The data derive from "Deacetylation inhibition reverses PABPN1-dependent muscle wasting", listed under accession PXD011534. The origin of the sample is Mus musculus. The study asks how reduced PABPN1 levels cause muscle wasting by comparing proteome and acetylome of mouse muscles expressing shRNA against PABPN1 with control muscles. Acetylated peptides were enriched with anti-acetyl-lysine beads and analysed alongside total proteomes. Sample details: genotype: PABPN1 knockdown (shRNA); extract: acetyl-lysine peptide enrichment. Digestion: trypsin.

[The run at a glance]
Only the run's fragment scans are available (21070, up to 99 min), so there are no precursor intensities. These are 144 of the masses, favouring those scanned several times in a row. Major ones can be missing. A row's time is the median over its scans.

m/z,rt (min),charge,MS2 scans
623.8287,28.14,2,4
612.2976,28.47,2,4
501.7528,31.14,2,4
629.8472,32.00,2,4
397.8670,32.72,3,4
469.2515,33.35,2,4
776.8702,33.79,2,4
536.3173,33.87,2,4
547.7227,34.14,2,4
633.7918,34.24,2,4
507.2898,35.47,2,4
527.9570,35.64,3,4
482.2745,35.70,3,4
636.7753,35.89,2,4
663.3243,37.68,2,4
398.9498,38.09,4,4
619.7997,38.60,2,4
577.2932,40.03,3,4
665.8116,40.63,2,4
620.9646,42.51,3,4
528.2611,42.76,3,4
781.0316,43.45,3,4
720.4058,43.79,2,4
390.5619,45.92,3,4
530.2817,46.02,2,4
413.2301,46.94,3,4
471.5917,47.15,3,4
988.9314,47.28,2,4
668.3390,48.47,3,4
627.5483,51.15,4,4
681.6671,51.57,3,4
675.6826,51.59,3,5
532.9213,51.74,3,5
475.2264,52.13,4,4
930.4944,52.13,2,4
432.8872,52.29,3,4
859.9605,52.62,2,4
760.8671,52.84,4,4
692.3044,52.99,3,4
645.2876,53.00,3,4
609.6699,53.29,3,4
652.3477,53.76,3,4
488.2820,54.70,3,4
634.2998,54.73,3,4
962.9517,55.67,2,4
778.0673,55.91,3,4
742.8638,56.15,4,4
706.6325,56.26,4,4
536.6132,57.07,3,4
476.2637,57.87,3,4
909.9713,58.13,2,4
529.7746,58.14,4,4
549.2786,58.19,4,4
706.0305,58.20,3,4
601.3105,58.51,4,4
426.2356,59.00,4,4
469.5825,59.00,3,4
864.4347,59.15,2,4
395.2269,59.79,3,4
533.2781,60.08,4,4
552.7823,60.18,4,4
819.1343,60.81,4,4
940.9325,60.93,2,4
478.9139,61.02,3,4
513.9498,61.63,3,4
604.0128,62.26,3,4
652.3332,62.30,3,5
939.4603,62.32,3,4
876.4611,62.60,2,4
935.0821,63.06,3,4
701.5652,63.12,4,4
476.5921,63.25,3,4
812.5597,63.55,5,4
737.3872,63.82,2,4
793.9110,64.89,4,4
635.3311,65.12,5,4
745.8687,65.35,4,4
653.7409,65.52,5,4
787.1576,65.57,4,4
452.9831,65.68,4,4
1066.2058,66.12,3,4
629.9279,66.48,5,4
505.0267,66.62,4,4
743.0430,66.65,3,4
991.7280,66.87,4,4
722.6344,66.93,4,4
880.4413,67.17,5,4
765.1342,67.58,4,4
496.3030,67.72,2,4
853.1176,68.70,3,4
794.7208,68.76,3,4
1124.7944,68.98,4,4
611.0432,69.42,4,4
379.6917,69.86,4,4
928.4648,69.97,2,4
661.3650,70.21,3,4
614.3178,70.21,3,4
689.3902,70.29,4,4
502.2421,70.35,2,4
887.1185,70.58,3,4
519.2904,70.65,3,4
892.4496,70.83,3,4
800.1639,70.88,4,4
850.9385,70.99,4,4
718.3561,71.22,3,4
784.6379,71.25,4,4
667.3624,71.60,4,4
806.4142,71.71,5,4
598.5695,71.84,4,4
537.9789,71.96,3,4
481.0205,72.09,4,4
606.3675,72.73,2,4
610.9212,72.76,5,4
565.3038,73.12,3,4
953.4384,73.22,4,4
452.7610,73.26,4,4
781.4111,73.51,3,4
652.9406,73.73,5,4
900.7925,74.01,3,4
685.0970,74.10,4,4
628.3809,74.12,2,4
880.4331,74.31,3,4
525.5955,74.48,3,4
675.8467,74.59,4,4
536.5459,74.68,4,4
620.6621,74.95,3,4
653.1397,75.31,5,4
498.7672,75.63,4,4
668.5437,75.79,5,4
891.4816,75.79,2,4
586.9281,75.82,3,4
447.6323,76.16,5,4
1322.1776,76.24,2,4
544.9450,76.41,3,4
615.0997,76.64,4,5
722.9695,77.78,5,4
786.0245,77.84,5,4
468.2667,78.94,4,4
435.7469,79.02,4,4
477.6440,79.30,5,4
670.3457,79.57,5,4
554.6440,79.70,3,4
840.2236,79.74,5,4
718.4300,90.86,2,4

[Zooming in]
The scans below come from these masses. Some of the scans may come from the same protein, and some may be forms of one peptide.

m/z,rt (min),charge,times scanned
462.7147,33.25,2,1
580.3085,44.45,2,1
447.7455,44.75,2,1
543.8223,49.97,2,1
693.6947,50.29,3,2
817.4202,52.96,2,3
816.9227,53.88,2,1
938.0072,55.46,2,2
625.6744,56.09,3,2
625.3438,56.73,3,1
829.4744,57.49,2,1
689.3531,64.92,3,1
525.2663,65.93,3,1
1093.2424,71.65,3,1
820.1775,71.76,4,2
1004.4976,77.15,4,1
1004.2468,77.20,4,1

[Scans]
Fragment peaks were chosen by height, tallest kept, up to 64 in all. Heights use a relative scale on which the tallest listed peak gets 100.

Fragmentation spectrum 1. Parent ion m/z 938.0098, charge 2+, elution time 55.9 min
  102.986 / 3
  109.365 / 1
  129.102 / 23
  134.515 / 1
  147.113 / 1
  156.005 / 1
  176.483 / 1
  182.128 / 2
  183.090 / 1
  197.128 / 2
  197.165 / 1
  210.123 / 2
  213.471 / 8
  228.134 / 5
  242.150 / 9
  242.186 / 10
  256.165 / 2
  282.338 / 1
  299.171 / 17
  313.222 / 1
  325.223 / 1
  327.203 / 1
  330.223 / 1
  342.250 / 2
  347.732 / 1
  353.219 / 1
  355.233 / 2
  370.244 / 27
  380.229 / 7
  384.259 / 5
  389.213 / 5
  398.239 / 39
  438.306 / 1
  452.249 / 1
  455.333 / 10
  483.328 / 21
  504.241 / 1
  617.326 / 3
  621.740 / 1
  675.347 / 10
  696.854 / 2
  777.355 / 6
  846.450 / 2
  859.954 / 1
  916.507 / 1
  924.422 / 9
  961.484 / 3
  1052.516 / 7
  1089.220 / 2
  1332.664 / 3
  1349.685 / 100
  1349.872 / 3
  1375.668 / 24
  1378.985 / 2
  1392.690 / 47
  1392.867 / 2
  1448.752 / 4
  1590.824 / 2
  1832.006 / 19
Candidate: IK(+42.01)AAVPSIKFC(+57.02)LDNGAK as its M+1 isotope, near certain
Source protein: Phosphoglycerate kinase 1 (Pgk1, P09411)
Matched peaks: 129.102 [y1-H2O], 147.113 [y1], 242.150 [AAV internal], 355.233 [b3], 389.213 [y4], 504.241 [y5], 617.326 [y6], 675.347 [y12^2+], 777.355 [y7], 924.422 [y8], 1052.516 [y9], 1332.664 [y12-NH3], 1349.685 [y12], 1448.752 [y13], 1590.824 [y15]

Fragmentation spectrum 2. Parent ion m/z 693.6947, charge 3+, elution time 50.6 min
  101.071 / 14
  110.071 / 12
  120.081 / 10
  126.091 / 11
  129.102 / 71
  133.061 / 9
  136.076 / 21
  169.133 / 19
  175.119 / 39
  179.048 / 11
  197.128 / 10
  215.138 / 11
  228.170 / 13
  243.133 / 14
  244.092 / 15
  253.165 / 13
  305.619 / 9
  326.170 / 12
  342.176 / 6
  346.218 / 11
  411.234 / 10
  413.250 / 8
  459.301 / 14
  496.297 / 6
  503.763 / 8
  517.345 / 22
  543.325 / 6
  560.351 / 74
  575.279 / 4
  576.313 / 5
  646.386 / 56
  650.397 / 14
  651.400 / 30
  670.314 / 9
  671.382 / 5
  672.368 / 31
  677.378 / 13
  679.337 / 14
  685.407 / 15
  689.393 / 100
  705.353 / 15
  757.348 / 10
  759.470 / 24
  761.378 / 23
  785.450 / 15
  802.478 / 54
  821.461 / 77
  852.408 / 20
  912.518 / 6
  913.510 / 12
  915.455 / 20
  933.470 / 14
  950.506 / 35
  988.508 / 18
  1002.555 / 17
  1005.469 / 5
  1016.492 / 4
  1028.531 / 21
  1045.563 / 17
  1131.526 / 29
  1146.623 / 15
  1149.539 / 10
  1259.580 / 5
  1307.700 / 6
Candidate: AFK(+42.01)DTGK(+42.01)TPVEPEVAIHR, likely or (+42.01)-AFKDTGK(+42.01)TPVEPEVAIHR, long shot or (+42.01)-AFK(+42.01)DTGKTPVEPEVAIHR, long shot
These differ only in where the modification sits.
Source protein: Small ribosomal subunit protein uS10 (Rps20, P60867)
Matched peaks (top candidate): 110.071 [imm(H)], 120.081 [imm(F)], 126.091 [imm(K(ac)-NH3)], 175.119 [y1], 411.234 [y7^2+], 496.297 [y4], 821.461 [y7], 915.455 [b8-H2O], 933.470 [b8], 950.506 [y8], 1146.623 [y10]

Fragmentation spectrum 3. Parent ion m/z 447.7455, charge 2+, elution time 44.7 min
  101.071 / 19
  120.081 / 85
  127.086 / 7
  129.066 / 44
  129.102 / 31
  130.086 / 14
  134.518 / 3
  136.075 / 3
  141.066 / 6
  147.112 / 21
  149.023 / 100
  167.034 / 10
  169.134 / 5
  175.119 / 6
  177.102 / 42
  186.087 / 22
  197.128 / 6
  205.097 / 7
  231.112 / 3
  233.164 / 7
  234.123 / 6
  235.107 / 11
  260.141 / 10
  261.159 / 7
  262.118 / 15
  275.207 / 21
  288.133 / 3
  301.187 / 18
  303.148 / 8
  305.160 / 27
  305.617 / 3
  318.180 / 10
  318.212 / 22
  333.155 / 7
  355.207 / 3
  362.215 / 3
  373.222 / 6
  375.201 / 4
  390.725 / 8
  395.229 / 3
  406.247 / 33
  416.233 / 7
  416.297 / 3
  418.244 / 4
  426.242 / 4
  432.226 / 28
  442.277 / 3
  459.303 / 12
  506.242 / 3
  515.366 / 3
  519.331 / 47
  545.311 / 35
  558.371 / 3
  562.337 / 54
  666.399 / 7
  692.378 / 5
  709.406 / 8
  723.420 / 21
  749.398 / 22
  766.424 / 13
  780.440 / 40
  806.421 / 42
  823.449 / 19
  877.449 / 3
Candidate: AGGFLMK(+43.01)K, very likely
Source protein: Phosphoglycerate kinase 1 (Pgk1, P09411)
Matched peaks: 101.071 [a2], 120.081 [imm(F)], 129.066 [b2], 129.102 [y1-H2O], 130.086 [y1-NH3], 147.112 [y1], 177.102 [GF-CO internal], 186.087 [b3], 205.097 [GF internal], 233.164 [FL-CO internal], 261.159 [FL internal], 262.118 [GGF internal], 301.187 [y2-NH3], 303.148 [MK(+43.01) internal], 305.160 [a4], 318.180 [GFL internal], 318.212 [y2], 333.155 [b4], 355.207 [y5^2+], 375.201 [y6-NH3^2+], 416.233 [LMK(+43.01) internal], 432.226 [y3-NH3], 545.311 [y4-NH3], 562.337 [y4], 692.378 [y5-NH3], 709.406 [y5], 749.398 [y6-NH3], 766.424 [y6], 806.421 [y7-NH3], 823.449 [y7]

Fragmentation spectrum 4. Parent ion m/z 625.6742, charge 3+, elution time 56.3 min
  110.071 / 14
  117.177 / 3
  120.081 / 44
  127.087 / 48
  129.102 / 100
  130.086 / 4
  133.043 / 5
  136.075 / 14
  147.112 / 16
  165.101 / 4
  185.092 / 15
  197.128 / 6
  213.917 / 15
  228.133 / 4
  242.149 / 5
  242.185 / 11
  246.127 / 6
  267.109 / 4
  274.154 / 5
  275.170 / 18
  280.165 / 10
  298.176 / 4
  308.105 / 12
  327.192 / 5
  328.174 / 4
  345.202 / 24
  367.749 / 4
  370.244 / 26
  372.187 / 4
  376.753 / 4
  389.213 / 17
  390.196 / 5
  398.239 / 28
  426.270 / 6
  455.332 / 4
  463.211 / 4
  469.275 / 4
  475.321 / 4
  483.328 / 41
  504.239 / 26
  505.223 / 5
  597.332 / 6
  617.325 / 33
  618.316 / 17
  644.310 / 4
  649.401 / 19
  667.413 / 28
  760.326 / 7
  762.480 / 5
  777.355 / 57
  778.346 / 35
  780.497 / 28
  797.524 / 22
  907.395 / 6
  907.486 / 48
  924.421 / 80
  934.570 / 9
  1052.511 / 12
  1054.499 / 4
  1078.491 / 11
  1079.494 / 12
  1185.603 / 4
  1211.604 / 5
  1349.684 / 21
Candidate: IKAAVPSIK(+42.01)FC(+57.02)LDNGAK as its M+1 isotope, near certain
Source protein: Phosphoglycerate kinase 1 (Pgk1, P09411)
Matched peaks: 120.081 [imm(F)], 129.102 [y1-H2O], 130.086 [y1-NH3], 133.043 [imm(C(cam))], 147.112 [y1], 185.092 [PS internal], 197.128 [VP internal], 242.149 [AAV internal], 242.185 [b2], 275.170 [y3], 280.165 [PSI-H2O internal], 298.176 [PSI internal], 308.105 [FC(+57.02) internal], 370.244 [KAAV internal], 372.187 [y4-NH3], 389.213 [y4], 455.332 [a5], 483.328 [b5], 504.239 [y5], 617.325 [y6], 649.401 [b7-H2O], 667.413 [b7], 760.326 [y7-NH3], 762.480 [b8-H2O], 777.355 [y7], 780.497 [b8], 907.395 [y8-NH3], 924.421 [y8]

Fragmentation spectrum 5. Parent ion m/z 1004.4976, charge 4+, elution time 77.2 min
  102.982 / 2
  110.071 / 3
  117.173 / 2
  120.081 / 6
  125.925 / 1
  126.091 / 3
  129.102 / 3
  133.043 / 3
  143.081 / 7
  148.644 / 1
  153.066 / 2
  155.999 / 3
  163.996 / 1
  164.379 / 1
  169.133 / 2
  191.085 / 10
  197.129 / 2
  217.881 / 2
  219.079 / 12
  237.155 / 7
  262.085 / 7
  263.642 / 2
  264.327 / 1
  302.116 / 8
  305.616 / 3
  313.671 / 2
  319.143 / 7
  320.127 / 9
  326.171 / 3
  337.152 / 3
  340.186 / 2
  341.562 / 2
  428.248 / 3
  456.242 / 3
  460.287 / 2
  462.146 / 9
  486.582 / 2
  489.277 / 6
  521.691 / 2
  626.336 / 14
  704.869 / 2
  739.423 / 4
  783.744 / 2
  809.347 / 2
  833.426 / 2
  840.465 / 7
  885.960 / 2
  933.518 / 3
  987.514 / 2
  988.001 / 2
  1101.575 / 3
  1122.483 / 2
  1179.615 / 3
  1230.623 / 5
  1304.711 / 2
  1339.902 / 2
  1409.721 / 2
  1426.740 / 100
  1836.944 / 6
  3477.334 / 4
Candidate: SMTC(+57.02)PSTGLEEDVLFHIGK(+42.01)VASSVPVENFTIHGGLSR as its M+1 isotope, very likely
Source protein: 2-oxoglutarate dehydrogenase complex component E1 (Ogdh, Q60597)
Matched peaks: 110.071 [imm(H)], 120.081 [imm(F)], 126.091 [imm(K(ac)-NH3)], 133.043 [imm(C(cam))], 169.133 [VP-CO internal], 191.085 [a2], 197.129 [VP internal], 219.079 [b2], 262.085 [TC(+57.02) internal], 302.116 [b3-H2O], 313.671 [y6^2+], 320.127 [b3], 326.171 [PVE internal], 428.248 [K(+42.01)VAS internal], 456.242 [PSTGL internal], 462.146 [b4-H2O], 489.277 [y5], 626.336 [y6], 704.869 [y13-H2O^2+], 739.423 [y7], 840.465 [y8], 885.960 [y17^2+], 1101.575 [y10], 1230.623 [y11], 1409.721 [y13-NH3], 1426.740 [y13]

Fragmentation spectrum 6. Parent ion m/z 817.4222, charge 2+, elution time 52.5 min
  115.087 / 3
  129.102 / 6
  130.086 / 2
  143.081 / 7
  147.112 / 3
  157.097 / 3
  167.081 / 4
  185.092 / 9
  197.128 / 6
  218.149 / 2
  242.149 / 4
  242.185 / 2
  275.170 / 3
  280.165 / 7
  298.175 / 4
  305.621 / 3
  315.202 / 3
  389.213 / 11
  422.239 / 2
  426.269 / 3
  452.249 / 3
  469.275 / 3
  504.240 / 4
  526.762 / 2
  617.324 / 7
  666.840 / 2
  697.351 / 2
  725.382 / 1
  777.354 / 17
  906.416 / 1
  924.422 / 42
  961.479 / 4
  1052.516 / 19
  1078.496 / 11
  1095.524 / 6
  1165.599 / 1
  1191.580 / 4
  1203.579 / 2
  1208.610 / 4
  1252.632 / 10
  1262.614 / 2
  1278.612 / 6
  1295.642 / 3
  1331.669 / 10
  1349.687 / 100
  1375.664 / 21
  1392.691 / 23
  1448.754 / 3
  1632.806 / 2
Candidate: AAVPSIK(+43.01)FC(+57.02)LDNGAK, very likely
Source protein: Phosphoglycerate kinase 1 (Pgk1, P09411)
Matched peaks: 115.087 [a2], 129.102 [y1-H2O], 130.086 [y1-NH3], 143.081 [b2], 147.112 [y1], 157.097 [PS-CO internal], 167.081 [PS-H2O internal], 185.092 [PS internal], 197.128 [VP internal], 218.149 [y2], 242.149 [b3], 275.170 [y3], 280.165 [PSI-H2O internal], 298.175 [PSI internal], 389.213 [y4], 469.275 [PSIK(+43.01) internal], 504.240 [y5], 617.324 [y6], 777.354 [y7], 906.416 [y8-H2O], 924.422 [y8], 1078.496 [y9-NH3], 1095.524 [y9], 1191.580 [y10-NH3], 1208.610 [y10], 1278.612 [y11-NH3], 1295.642 [y11], 1375.664 [y12-NH3], 1392.691 [y12]

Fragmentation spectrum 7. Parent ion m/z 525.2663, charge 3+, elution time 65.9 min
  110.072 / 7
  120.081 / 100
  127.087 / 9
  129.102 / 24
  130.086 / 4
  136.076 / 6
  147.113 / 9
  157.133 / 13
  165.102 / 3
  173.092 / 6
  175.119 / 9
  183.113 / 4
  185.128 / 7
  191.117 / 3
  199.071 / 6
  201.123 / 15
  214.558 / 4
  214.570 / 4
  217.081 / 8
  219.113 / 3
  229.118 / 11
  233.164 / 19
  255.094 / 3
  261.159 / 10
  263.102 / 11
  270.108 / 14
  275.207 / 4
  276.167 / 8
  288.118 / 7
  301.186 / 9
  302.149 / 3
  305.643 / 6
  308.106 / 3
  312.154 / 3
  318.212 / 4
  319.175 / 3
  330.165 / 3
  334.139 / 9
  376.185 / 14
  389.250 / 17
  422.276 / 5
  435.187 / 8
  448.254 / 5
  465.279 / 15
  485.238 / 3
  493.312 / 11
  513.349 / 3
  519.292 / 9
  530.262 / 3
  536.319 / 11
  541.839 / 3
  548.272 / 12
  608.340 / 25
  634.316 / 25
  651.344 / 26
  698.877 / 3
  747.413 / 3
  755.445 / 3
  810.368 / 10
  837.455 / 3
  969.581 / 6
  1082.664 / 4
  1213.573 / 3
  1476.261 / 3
Candidate: FLDTAFDLDAFK(+43.01)K, very likely
Source protein: 2-oxoglutarate dehydrogenase complex component E1 (Ogdh, Q60597)
Matched peaks: 120.081 [imm(F)], 129.102 [y1-H2O], 130.086 [y1-NH3], 147.113 [y1], 173.092 [TA internal], 191.117 [AF-CO internal], 199.071 [DT-H2O internal], 201.123 [LD-CO internal], 217.081 [DT internal], 219.113 [AF internal], 229.118 [LD internal], 233.164 [a2], 261.159 [b2], 263.102 [FD internal], 270.108 [DTA-H2O internal], 288.118 [DTA internal], 301.186 [y2-NH3], 312.154 [LDT-H2O internal], 318.212 [y2], 319.175 [FK(+43.01) internal], 330.165 [LDT internal], 334.139 [AFD internal], 376.185 [b3], 435.187 [DTAF internal], 448.254 [y3-NH3], 465.279 [y3], 519.292 [y4-NH3], 530.262 [b5-H2O], 536.319 [y4], 548.272 [b5], 634.316 [y5-NH3], 651.344 [y5], 810.368 [b7]

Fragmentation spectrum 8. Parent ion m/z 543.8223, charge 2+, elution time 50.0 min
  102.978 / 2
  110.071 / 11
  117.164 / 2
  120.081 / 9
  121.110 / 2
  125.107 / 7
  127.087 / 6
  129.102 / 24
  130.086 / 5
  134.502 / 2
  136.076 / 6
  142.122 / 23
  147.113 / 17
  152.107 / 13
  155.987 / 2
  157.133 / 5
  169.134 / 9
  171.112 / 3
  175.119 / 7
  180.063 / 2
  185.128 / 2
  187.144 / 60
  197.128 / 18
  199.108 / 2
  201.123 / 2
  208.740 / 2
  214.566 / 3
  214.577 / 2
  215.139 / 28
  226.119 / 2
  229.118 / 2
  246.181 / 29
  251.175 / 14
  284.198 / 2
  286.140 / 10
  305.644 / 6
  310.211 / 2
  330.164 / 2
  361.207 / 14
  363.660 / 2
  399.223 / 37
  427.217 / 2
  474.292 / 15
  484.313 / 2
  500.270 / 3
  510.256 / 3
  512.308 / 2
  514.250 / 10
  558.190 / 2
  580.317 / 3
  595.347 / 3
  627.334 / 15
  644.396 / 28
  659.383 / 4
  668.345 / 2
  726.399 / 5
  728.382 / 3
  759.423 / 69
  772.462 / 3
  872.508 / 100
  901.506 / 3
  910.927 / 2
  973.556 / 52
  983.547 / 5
Candidate: LTLDK(+42.01)LDVK, near certain
Source protein: Phosphoglycerate kinase 1 (Pgk1, P09411)
Matched peaks: 129.102 [y1-H2O], 130.086 [y1-NH3], 147.113 [y1], 187.144 [a2], 197.128 [b2-H2O], 201.123 [LD-CO internal], 215.139 [b2], 229.118 [LD internal], 246.181 [y2], 284.198 [K(+42.01)L internal], 286.140 [DK(+42.01) internal], 310.211 [b3-H2O], 330.164 [TLD internal], 361.207 [y3], 399.223 [LDK(+42.01) internal], 474.292 [y4], 500.270 [TLDK(+42.01) internal], 512.308 [LDK(+42.01)L internal], 514.250 [DK(+42.01)LD internal], 595.347 [b5-H2O], 644.396 [y5], 759.423 [y6], 872.508 [y7], 973.556 [y8]

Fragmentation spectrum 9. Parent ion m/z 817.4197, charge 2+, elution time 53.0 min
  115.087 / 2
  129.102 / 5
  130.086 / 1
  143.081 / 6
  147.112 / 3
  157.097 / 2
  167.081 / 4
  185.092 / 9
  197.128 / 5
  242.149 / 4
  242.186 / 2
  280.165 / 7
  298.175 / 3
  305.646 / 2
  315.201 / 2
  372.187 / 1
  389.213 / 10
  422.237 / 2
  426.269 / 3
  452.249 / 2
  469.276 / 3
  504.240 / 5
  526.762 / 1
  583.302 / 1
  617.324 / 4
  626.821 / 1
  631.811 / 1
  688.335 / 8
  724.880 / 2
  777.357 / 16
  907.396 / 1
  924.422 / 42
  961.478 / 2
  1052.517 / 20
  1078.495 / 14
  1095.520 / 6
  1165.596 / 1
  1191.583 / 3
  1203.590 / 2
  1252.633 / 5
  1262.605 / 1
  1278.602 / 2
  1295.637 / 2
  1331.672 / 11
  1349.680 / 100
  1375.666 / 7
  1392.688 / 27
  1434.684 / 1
Same neutral mass and time as scan 6, whose y4, y5, y6, y7, y8, y9, y11 and y12 are here too. So it is probably the same peptide, although on its own this scan gives no match.
Candidate: none found

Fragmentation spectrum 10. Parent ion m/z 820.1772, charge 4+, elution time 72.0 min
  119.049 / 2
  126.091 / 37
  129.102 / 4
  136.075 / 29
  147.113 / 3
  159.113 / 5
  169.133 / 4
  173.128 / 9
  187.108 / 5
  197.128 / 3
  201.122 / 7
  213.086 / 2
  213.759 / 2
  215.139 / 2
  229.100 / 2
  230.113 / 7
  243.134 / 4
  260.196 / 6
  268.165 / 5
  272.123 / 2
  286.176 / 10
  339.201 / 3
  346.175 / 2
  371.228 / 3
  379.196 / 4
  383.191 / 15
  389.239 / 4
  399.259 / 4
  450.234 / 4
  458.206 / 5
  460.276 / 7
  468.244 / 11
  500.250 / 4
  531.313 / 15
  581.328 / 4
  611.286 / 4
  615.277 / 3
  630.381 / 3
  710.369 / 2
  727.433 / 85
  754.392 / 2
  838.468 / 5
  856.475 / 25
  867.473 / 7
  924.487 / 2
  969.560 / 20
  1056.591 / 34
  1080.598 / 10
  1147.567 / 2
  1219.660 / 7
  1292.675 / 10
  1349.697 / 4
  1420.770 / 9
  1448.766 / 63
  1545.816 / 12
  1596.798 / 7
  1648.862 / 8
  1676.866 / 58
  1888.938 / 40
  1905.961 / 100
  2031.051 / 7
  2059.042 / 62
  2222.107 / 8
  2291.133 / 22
Candidate: SVVLMSHLGRPDGVPMPDK(+42.01)YSLEPVAAELK, near certain
Source protein: Phosphoglycerate kinase 1 (Pgk1, P09411)
Matched peaks: 126.091 [imm(K(ac)-NH3)], 129.102 [y1-H2O], 136.075 [imm(Y)], 147.113 [y1], 159.113 [a2], 169.133 [VP-CO internal], 173.128 [SL-CO internal], 187.108 [b2], 197.128 [VP internal], 201.122 [SL internal], 213.086 [PD internal], 215.139 [LE-CO internal], 229.100 [PM internal], 243.134 [LE internal], 260.196 [y2], 268.165 [b3-H2O], 272.123 [DGV internal], 286.176 [b3], 339.201 [PVAA internal], 371.228 [y3-H2O], 383.191 [PDK(+42.01) internal], 389.239 [y3], 399.259 [b4], 460.276 [y4], 468.244 [PVAAE internal], 531.313 [y5], 581.328 [PVAAEL internal], 611.286 [PMPDK(+42.01) internal], 630.381 [y6], 727.433 [y7], 754.392 [b7], 838.468 [y8-H2O], 856.475 [y8], 867.473 [b8], 924.487 [b9], 969.560 [y9], 1056.591 [y10], 1080.598 [b10], 1219.660 [y11], 1292.675 [b12], 1349.697 [b13], 1420.770 [a14], 1448.766 [b14], 1545.816 [b15], 1648.862 [a16], 1676.866 [b16], 1888.938 [b18], 2031.051 [a19], 2059.042 [b19], 2222.107 [b20], 2291.133 [b21-H2O]

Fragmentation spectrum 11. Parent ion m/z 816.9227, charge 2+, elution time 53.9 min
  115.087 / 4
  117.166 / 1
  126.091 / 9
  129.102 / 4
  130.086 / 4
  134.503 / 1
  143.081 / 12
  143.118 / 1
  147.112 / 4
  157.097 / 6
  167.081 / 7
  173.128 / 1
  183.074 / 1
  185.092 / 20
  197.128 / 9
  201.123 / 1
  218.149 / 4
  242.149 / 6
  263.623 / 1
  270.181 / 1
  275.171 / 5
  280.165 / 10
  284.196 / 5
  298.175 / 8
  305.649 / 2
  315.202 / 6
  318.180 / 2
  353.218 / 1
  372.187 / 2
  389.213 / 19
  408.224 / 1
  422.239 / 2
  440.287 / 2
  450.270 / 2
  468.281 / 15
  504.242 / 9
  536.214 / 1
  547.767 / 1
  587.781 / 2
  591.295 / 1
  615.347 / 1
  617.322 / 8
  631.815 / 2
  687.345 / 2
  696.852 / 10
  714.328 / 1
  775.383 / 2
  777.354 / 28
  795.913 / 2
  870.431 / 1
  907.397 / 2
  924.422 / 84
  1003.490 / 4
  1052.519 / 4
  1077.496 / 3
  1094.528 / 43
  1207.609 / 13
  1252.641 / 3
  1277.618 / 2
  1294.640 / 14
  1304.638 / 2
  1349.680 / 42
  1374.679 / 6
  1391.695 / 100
Against scan 6, the neutral mass is about 1.00 Da lighter. Shared peaks include that scan's y1, y2, y3, y4, y5, y6, y7 and y8. Shifted by that mass: scan 6's y9 to 1094.528, y10 to 1207.609, y11 to 1294.640, y12 to 1391.695.
Candidate: AAVPSIK(+42.01)FC(+57.02)LDNGAK, near certain
Source protein: Phosphoglycerate kinase 1 (Pgk1, P09411)
Matched peaks: 115.087 [a2], 126.091 [imm(K(ac)-NH3)], 129.102 [y1-H2O], 130.086 [y1-NH3], 143.081 [b2], 143.118 [imm(K(ac))], 147.112 [y1], 157.097 [PS-CO internal], 167.081 [PS-H2O internal], 185.092 [PS internal], 197.128 [VP internal], 201.123 [y2-NH3], 218.149 [y2], 242.149 [b3], 275.171 [y3], 280.165 [PSI-H2O internal], 284.196 [IK(+42.01) internal], 298.175 [PSI internal], 318.180 [K(+42.01)F internal], 372.187 [y4-NH3], 389.213 [y4], 408.224 [b5-H2O], 468.281 [PSIK(+42.01) internal], 504.242 [y5], 536.214 [FC(+57.02)LD internal], 547.767 [y9^2+], 591.295 [IK(+42.01)FC(+57.02) internal], 615.347 [PSIK(+42.01)F internal], 617.322 [y6], 687.345 [y12-H2O^2+], 775.383 [PSIK(+42.01)FC(+57.02) internal], 777.354 [y7], 907.397 [y8-NH3], 924.422 [y8], 1077.496 [y9-NH3], 1094.528 [y9], 1207.609 [y10], 1277.618 [y11-NH3], 1294.640 [y11], 1374.679 [y12-NH3], 1391.695 [y12]

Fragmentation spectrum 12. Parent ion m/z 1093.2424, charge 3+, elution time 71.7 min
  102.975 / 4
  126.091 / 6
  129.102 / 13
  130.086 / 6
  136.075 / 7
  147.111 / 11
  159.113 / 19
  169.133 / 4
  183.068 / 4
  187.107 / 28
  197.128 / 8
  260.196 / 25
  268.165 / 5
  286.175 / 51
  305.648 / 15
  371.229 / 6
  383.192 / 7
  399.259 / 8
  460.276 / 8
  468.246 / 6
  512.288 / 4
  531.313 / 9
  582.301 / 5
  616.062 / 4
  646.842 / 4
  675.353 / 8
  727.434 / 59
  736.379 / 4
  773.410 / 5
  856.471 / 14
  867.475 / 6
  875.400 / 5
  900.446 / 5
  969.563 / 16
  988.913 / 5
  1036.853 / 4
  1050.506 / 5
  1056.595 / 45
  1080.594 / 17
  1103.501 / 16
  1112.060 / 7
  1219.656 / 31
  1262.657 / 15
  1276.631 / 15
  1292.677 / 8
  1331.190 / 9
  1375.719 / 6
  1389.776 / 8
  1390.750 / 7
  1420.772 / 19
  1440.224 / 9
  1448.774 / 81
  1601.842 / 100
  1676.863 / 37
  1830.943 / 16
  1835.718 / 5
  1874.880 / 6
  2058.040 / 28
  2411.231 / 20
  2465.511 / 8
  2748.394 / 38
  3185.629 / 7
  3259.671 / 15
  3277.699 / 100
Same neutral mass as scan 10, at another charge and at about the same time. Shared peaks include scan 10's y2, y4, y5, y7, y8, y9, y10 and y11.
Candidate: SVVLMSHLGRPDGVPMPDK(+42.01)YSLEPVAAELK, very likely
Source protein: Phosphoglycerate kinase 1 (Pgk1, P09411)
Matched peaks: 126.091 [imm(K(ac)-NH3)], 129.102 [y1-H2O], 130.086 [y1-NH3], 136.075 [imm(Y)], 147.111 [y1], 159.113 [a2], 169.133 [VP-CO internal], 187.107 [b2], 197.128 [VP internal], 260.196 [y2], 268.165 [b3-H2O], 286.175 [b3], 371.229 [y3-H2O], 383.192 [PDK(+42.01) internal], 399.259 [b4], 460.276 [y4], 468.246 [PVAAE internal], 512.288 [b5-H2O], 531.313 [y5], 646.842 [b12^2+], 675.353 [b13^2+], 727.434 [y7], 736.379 [b7-H2O], 773.410 [b15^2+], 856.471 [y8], 867.475 [b8], 969.563 [y9], 1056.595 [y10], 1080.594 [b10], 1219.656 [y11], 1262.657 [y23^2+], 1292.677 [b12], 1331.190 [y24^2+], 1420.772 [a14], 1440.224 [y26^2+], 1448.774 [b14], 1601.842 [y14], 1676.863 [b16], 2411.231 [y22], 2748.394 [y25], 3277.699 [prec]

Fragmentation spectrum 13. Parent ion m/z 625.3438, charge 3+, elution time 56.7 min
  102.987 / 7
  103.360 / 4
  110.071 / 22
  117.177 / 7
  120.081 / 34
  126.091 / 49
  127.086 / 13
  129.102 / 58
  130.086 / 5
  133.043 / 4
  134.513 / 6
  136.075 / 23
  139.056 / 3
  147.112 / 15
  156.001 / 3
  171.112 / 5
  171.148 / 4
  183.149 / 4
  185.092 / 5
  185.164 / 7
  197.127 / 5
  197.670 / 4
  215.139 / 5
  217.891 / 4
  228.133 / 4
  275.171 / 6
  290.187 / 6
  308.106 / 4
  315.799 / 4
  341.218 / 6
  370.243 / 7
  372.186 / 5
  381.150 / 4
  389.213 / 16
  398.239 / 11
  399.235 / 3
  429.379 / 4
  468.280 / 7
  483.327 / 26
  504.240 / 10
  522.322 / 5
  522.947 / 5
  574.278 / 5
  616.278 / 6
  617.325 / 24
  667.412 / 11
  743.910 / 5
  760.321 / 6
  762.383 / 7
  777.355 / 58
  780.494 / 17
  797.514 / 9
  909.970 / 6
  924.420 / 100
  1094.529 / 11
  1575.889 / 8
Compared with scan 11, the neutral mass is about 241.18 Da heavier. The peaks in common include scan 11's y1, y3, y4, y5, y6, y7, y8 and y9. Moved by the same mass: scan 11's b3 to 483.327 (b5 here).
Candidate: IKAAVPSIK(+42.01)FC(+57.02)LDNGAK, near certain
Source protein: Phosphoglycerate kinase 1 (Pgk1, P09411)
Matched peaks: 120.081 [imm(F)], 126.091 [imm(K(ac)-NH3)], 129.102 [y1-H2O], 130.086 [y1-NH3], 133.043 [imm(C(cam))], 147.112 [y1], 171.112 [AV internal], 185.092 [PS internal], 197.127 [VP internal], 275.171 [y3], 308.106 [FC(+57.02) internal], 370.243 [KAAV internal], 372.186 [y4-NH3], 389.213 [y4], 468.280 [PSIK(+42.01) internal], 483.327 [b5], 504.240 [y5], 617.325 [y6], 667.412 [b7], 760.321 [y7-NH3], 777.355 [y7], 780.494 [b8], 924.420 [y8], 1094.529 [y9]

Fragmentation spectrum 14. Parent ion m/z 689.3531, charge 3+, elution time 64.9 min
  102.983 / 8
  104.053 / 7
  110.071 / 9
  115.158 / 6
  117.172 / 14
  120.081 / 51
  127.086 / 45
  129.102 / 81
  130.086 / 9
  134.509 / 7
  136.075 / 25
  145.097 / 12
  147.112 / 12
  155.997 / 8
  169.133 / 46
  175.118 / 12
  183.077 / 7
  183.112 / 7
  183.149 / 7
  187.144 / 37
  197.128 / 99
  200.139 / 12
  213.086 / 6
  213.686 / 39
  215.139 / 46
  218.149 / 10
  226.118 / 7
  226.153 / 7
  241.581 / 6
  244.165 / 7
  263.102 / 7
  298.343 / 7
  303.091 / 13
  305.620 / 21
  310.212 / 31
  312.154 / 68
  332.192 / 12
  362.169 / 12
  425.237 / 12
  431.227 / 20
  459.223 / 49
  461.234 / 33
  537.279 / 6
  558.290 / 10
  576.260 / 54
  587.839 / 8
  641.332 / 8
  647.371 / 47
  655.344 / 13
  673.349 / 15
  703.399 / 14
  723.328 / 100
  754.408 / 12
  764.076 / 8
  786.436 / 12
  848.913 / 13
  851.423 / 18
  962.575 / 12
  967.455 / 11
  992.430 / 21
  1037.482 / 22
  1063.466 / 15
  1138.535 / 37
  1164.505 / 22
Candidate: ITLPVDFVTADK(+42.01)FDENAK as its M+1 isotope, very likely
Source protein: Phosphoglycerate kinase 1 (Pgk1, P09411)
Matched peaks: 120.081 [imm(F)], 129.102 [y1-H2O], 130.086 [y1-NH3], 147.112 [y1], 187.144 [a2], 197.128 [b2-H2O], 200.139 [y2-H2O], 215.139 [b2], 218.149 [y2], 310.212 [b3-H2O], 312.154 [PVD internal], 332.192 [y3], 362.169 [y6^2+], 425.237 [LPVD internal], 459.223 [PVDF internal], 461.234 [y4], 558.290 [PVDFV internal], 576.260 [y5], 723.328 [y6], 786.436 [b7]

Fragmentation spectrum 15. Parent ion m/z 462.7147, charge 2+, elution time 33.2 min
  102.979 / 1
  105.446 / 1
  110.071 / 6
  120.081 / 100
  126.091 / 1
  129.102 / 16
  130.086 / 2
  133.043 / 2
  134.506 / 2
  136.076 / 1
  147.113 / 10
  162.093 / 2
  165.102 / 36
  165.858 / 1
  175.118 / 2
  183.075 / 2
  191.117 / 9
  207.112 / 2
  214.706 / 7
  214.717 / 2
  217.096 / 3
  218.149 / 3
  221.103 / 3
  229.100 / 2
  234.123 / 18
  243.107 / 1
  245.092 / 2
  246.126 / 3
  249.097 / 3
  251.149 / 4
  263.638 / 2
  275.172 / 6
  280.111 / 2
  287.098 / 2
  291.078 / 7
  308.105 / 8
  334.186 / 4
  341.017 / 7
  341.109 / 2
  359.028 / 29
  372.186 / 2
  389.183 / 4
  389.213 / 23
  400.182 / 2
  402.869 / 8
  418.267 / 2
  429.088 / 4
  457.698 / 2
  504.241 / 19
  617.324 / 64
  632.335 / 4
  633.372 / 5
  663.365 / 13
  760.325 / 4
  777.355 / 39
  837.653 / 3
Compared with scan 11, this peptide measures about 708.42 Da lighter. Shared peaks include that scan's y1, y2, y3, y4, y5, y6 and y7.
Candidate: FC(+57.02)LDNGAK, near certain
Source protein: Phosphoglycerate kinase 1 (Pgk1, P09411)
Matched peaks: 120.081 [imm(F)], 129.102 [y1-H2O], 130.086 [y1-NH3], 133.043 [imm(C(cam))], 147.113 [y1], 218.149 [y2], 243.107 [NGA internal], 275.172 [y3], 280.111 [a2], 287.098 [DNG internal], 308.105 [b2], 372.186 [y4-NH3], 389.183 [y7^2+], 389.213 [y4], 400.182 [LDNG internal], 504.241 [y5], 617.324 [y6], 760.325 [y7-NH3], 777.355 [y7]

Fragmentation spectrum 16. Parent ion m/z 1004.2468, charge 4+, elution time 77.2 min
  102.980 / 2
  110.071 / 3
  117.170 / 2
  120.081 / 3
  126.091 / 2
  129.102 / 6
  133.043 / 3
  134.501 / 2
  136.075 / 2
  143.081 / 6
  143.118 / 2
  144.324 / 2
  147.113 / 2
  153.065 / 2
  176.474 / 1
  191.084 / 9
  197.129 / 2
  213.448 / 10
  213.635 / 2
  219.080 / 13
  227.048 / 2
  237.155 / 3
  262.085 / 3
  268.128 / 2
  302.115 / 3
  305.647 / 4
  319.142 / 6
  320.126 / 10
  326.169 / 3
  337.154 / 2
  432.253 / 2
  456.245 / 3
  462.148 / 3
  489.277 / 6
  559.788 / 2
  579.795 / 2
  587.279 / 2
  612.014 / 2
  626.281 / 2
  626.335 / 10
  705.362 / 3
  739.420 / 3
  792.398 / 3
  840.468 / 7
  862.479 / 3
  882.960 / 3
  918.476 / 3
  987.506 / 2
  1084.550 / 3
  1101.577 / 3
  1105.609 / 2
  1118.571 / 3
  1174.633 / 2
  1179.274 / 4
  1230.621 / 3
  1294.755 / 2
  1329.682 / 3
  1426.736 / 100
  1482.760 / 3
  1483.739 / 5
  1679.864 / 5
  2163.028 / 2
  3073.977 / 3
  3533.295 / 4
Candidate: SMTC(+57.02)PSTGLEEDVLFHIGK(+42.01)VASSVPVENFTIHGGLSR, very likely
Source protein: 2-oxoglutarate dehydrogenase complex component E1 (Ogdh, Q60597)
Matched peaks: 110.071 [imm(H)], 120.081 [imm(F)], 126.091 [imm(K(ac)-NH3)], 133.043 [imm(C(cam))], 143.118 [imm(K(ac))], 191.084 [a2], 197.129 [VP internal], 219.080 [b2], 262.085 [TC(+57.02) internal], 302.115 [b3-H2O], 320.126 [b3], 326.169 [PVE internal], 432.253 [y4], 456.245 [PSTGL internal], 462.148 [b4-H2O], 489.277 [y5], 587.279 [PVENF internal], 626.335 [y6], 705.362 [y13-NH3^2+], 739.420 [y7], 840.468 [y8], 1084.550 [y10-NH3], 1101.577 [y10], 1230.621 [y11], 1329.682 [y12], 1426.736 [y13]

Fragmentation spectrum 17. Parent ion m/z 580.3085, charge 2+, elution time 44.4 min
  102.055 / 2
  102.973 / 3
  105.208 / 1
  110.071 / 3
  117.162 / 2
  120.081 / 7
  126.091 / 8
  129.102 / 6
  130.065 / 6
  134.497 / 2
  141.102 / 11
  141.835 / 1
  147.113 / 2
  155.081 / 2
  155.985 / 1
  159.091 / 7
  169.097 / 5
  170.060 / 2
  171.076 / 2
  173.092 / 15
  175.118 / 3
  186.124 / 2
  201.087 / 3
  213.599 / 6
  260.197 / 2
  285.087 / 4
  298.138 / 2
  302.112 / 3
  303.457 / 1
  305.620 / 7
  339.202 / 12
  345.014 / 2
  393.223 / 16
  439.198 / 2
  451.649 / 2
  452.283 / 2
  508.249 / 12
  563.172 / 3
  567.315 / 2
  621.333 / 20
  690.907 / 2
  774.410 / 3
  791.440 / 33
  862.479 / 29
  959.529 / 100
Candidate: AEPAK(+42.01)IDAFR, near certain
Source protein: Phosphoglycerate kinase 1 (Pgk1, P09411)
Matched peaks: 102.055 [imm(E)], 120.081 [imm(F)], 126.091 [imm(K(ac)-NH3)], 141.102 [PA-CO internal], 169.097 [PA internal], 173.092 [a2], 175.118 [y1], 201.087 [b2], 298.138 [b3], 339.202 [PAK(+42.01) internal], 393.223 [y3], 452.283 [PAK(+42.01)I internal], 508.249 [y4], 567.315 [PAK(+42.01)ID internal], 621.333 [y5], 774.410 [y6-NH3], 791.440 [y6], 862.479 [y7], 959.529 [y8]

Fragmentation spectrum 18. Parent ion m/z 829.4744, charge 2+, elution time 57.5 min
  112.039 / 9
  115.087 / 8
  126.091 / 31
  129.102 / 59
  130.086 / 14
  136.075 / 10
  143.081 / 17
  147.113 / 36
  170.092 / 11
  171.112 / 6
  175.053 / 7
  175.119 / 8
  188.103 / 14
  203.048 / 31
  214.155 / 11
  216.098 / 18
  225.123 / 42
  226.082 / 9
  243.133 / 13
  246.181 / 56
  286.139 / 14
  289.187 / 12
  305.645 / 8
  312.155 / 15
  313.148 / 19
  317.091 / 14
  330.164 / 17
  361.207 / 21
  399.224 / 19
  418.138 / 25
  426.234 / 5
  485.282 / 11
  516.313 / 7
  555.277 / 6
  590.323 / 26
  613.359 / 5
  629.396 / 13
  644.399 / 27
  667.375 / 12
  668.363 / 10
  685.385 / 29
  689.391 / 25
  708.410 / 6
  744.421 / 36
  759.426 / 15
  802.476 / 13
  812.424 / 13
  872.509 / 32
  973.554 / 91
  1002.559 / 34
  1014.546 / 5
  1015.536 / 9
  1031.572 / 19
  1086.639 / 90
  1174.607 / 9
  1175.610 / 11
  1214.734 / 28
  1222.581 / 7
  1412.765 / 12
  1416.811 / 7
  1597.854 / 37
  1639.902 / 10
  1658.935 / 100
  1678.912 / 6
Against scan 8, this peptide measures about 571.30 Da heavier. The peaks in common include scan 8's y1, y2, y3, y5, y6, y7 and y8.
Candidate: (+42.01)-SLSNKLTLDK(+42.01)LDVK, very likely
Source protein: Phosphoglycerate kinase 1 (Pgk1, P09411)
Matched peaks: 126.091 [imm(K(ac)-NH3)], 129.102 [y1-H2O], 130.086 [y1-NH3], 147.113 [y1], 225.123 [b2-H2O], 243.133 [b2], 246.181 [y2], 286.139 [DK(+42.01) internal], 312.155 [b3-H2O], 330.164 [b3], 361.207 [y3], 399.224 [LDK(+42.01) internal], 555.277 [b5-NH3], 644.399 [y5], 667.375 [b6-H2O], 668.363 [b6-NH3], 685.385 [b6], 708.410 [y12^2+], 759.426 [y6], 872.509 [y7], 973.554 [y8], 1014.546 [b9], 1086.639 [y9], 1214.734 [y10], 1412.765 [b12]

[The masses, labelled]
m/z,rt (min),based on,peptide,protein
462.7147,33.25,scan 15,FC(+57.02)LDNGAK,Pgk1
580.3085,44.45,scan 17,AEPAK(+42.01)IDAFR,Pgk1
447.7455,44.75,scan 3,AGGFLMK(+43.01)K,Pgk1
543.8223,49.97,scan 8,LTLDK(+42.01)LDVK,Pgk1
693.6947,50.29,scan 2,AFK(+42.01)DTGK(+42.01)TPVEPEVAIHR (site uncertain),Rps20
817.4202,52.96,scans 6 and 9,AAVPSIK(+43.01)FC(+57.02)LDNGAK,Pgk1
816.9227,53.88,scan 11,AAVPSIK(+42.01)FC(+57.02)LDNGAK,Pgk1
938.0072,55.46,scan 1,IK(+42.01)AAVPSIKFC(+57.02)LDNGAK as its M+1 isotope,Pgk1
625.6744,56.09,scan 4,IKAAVPSIK(+42.01)FC(+57.02)LDNGAK as its M+1 isotope,Pgk1
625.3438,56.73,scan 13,IKAAVPSIK(+42.01)FC(+57.02)LDNGAK,Pgk1
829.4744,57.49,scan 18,(+42.01)-SLSNKLTLDK(+42.01)LDVK,Pgk1
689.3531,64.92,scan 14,ITLPVDFVTADK(+42.01)FDENAK as its M+1 isotope,Pgk1
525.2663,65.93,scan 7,FLDTAFDLDAFK(+43.01)K,Ogdh
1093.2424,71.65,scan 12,SVVLMSHLGRPDGVPMPDK(+42.01)YSLEPVAAELK,Pgk1
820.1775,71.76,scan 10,SVVLMSHLGRPDGVPMPDK(+42.01)YSLEPVAAELK,Pgk1
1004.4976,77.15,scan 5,SMTC(+57.02)PSTGLEEDVLFHIGK(+42.01)VASSVPVENFTIHGGLSR as its M+1 isotope,Ogdh
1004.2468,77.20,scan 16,SMTC(+57.02)PSTGLEEDVLFHIGK(+42.01)VASSVPVENFTIHGGLSR,Ogdh

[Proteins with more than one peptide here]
- Scans 1, 3, 4, 6, 8, 10, 11, 12, 13, 14, 15, 17 and 18: 9 peptides of Phosphoglycerate kinase 1 (Pgk1, P09411). These scans cover residues 2-15, 40-86, 142-151, 185-192 and 280-297 of its 417 residues.
- Scans 5, 7 and 16: 2 peptides of 2-oxoglutarate dehydrogenase complex component E1 (Ogdh, Q60597). These scans cover residues 601-637 and 1009-1021 of its 1023 residues.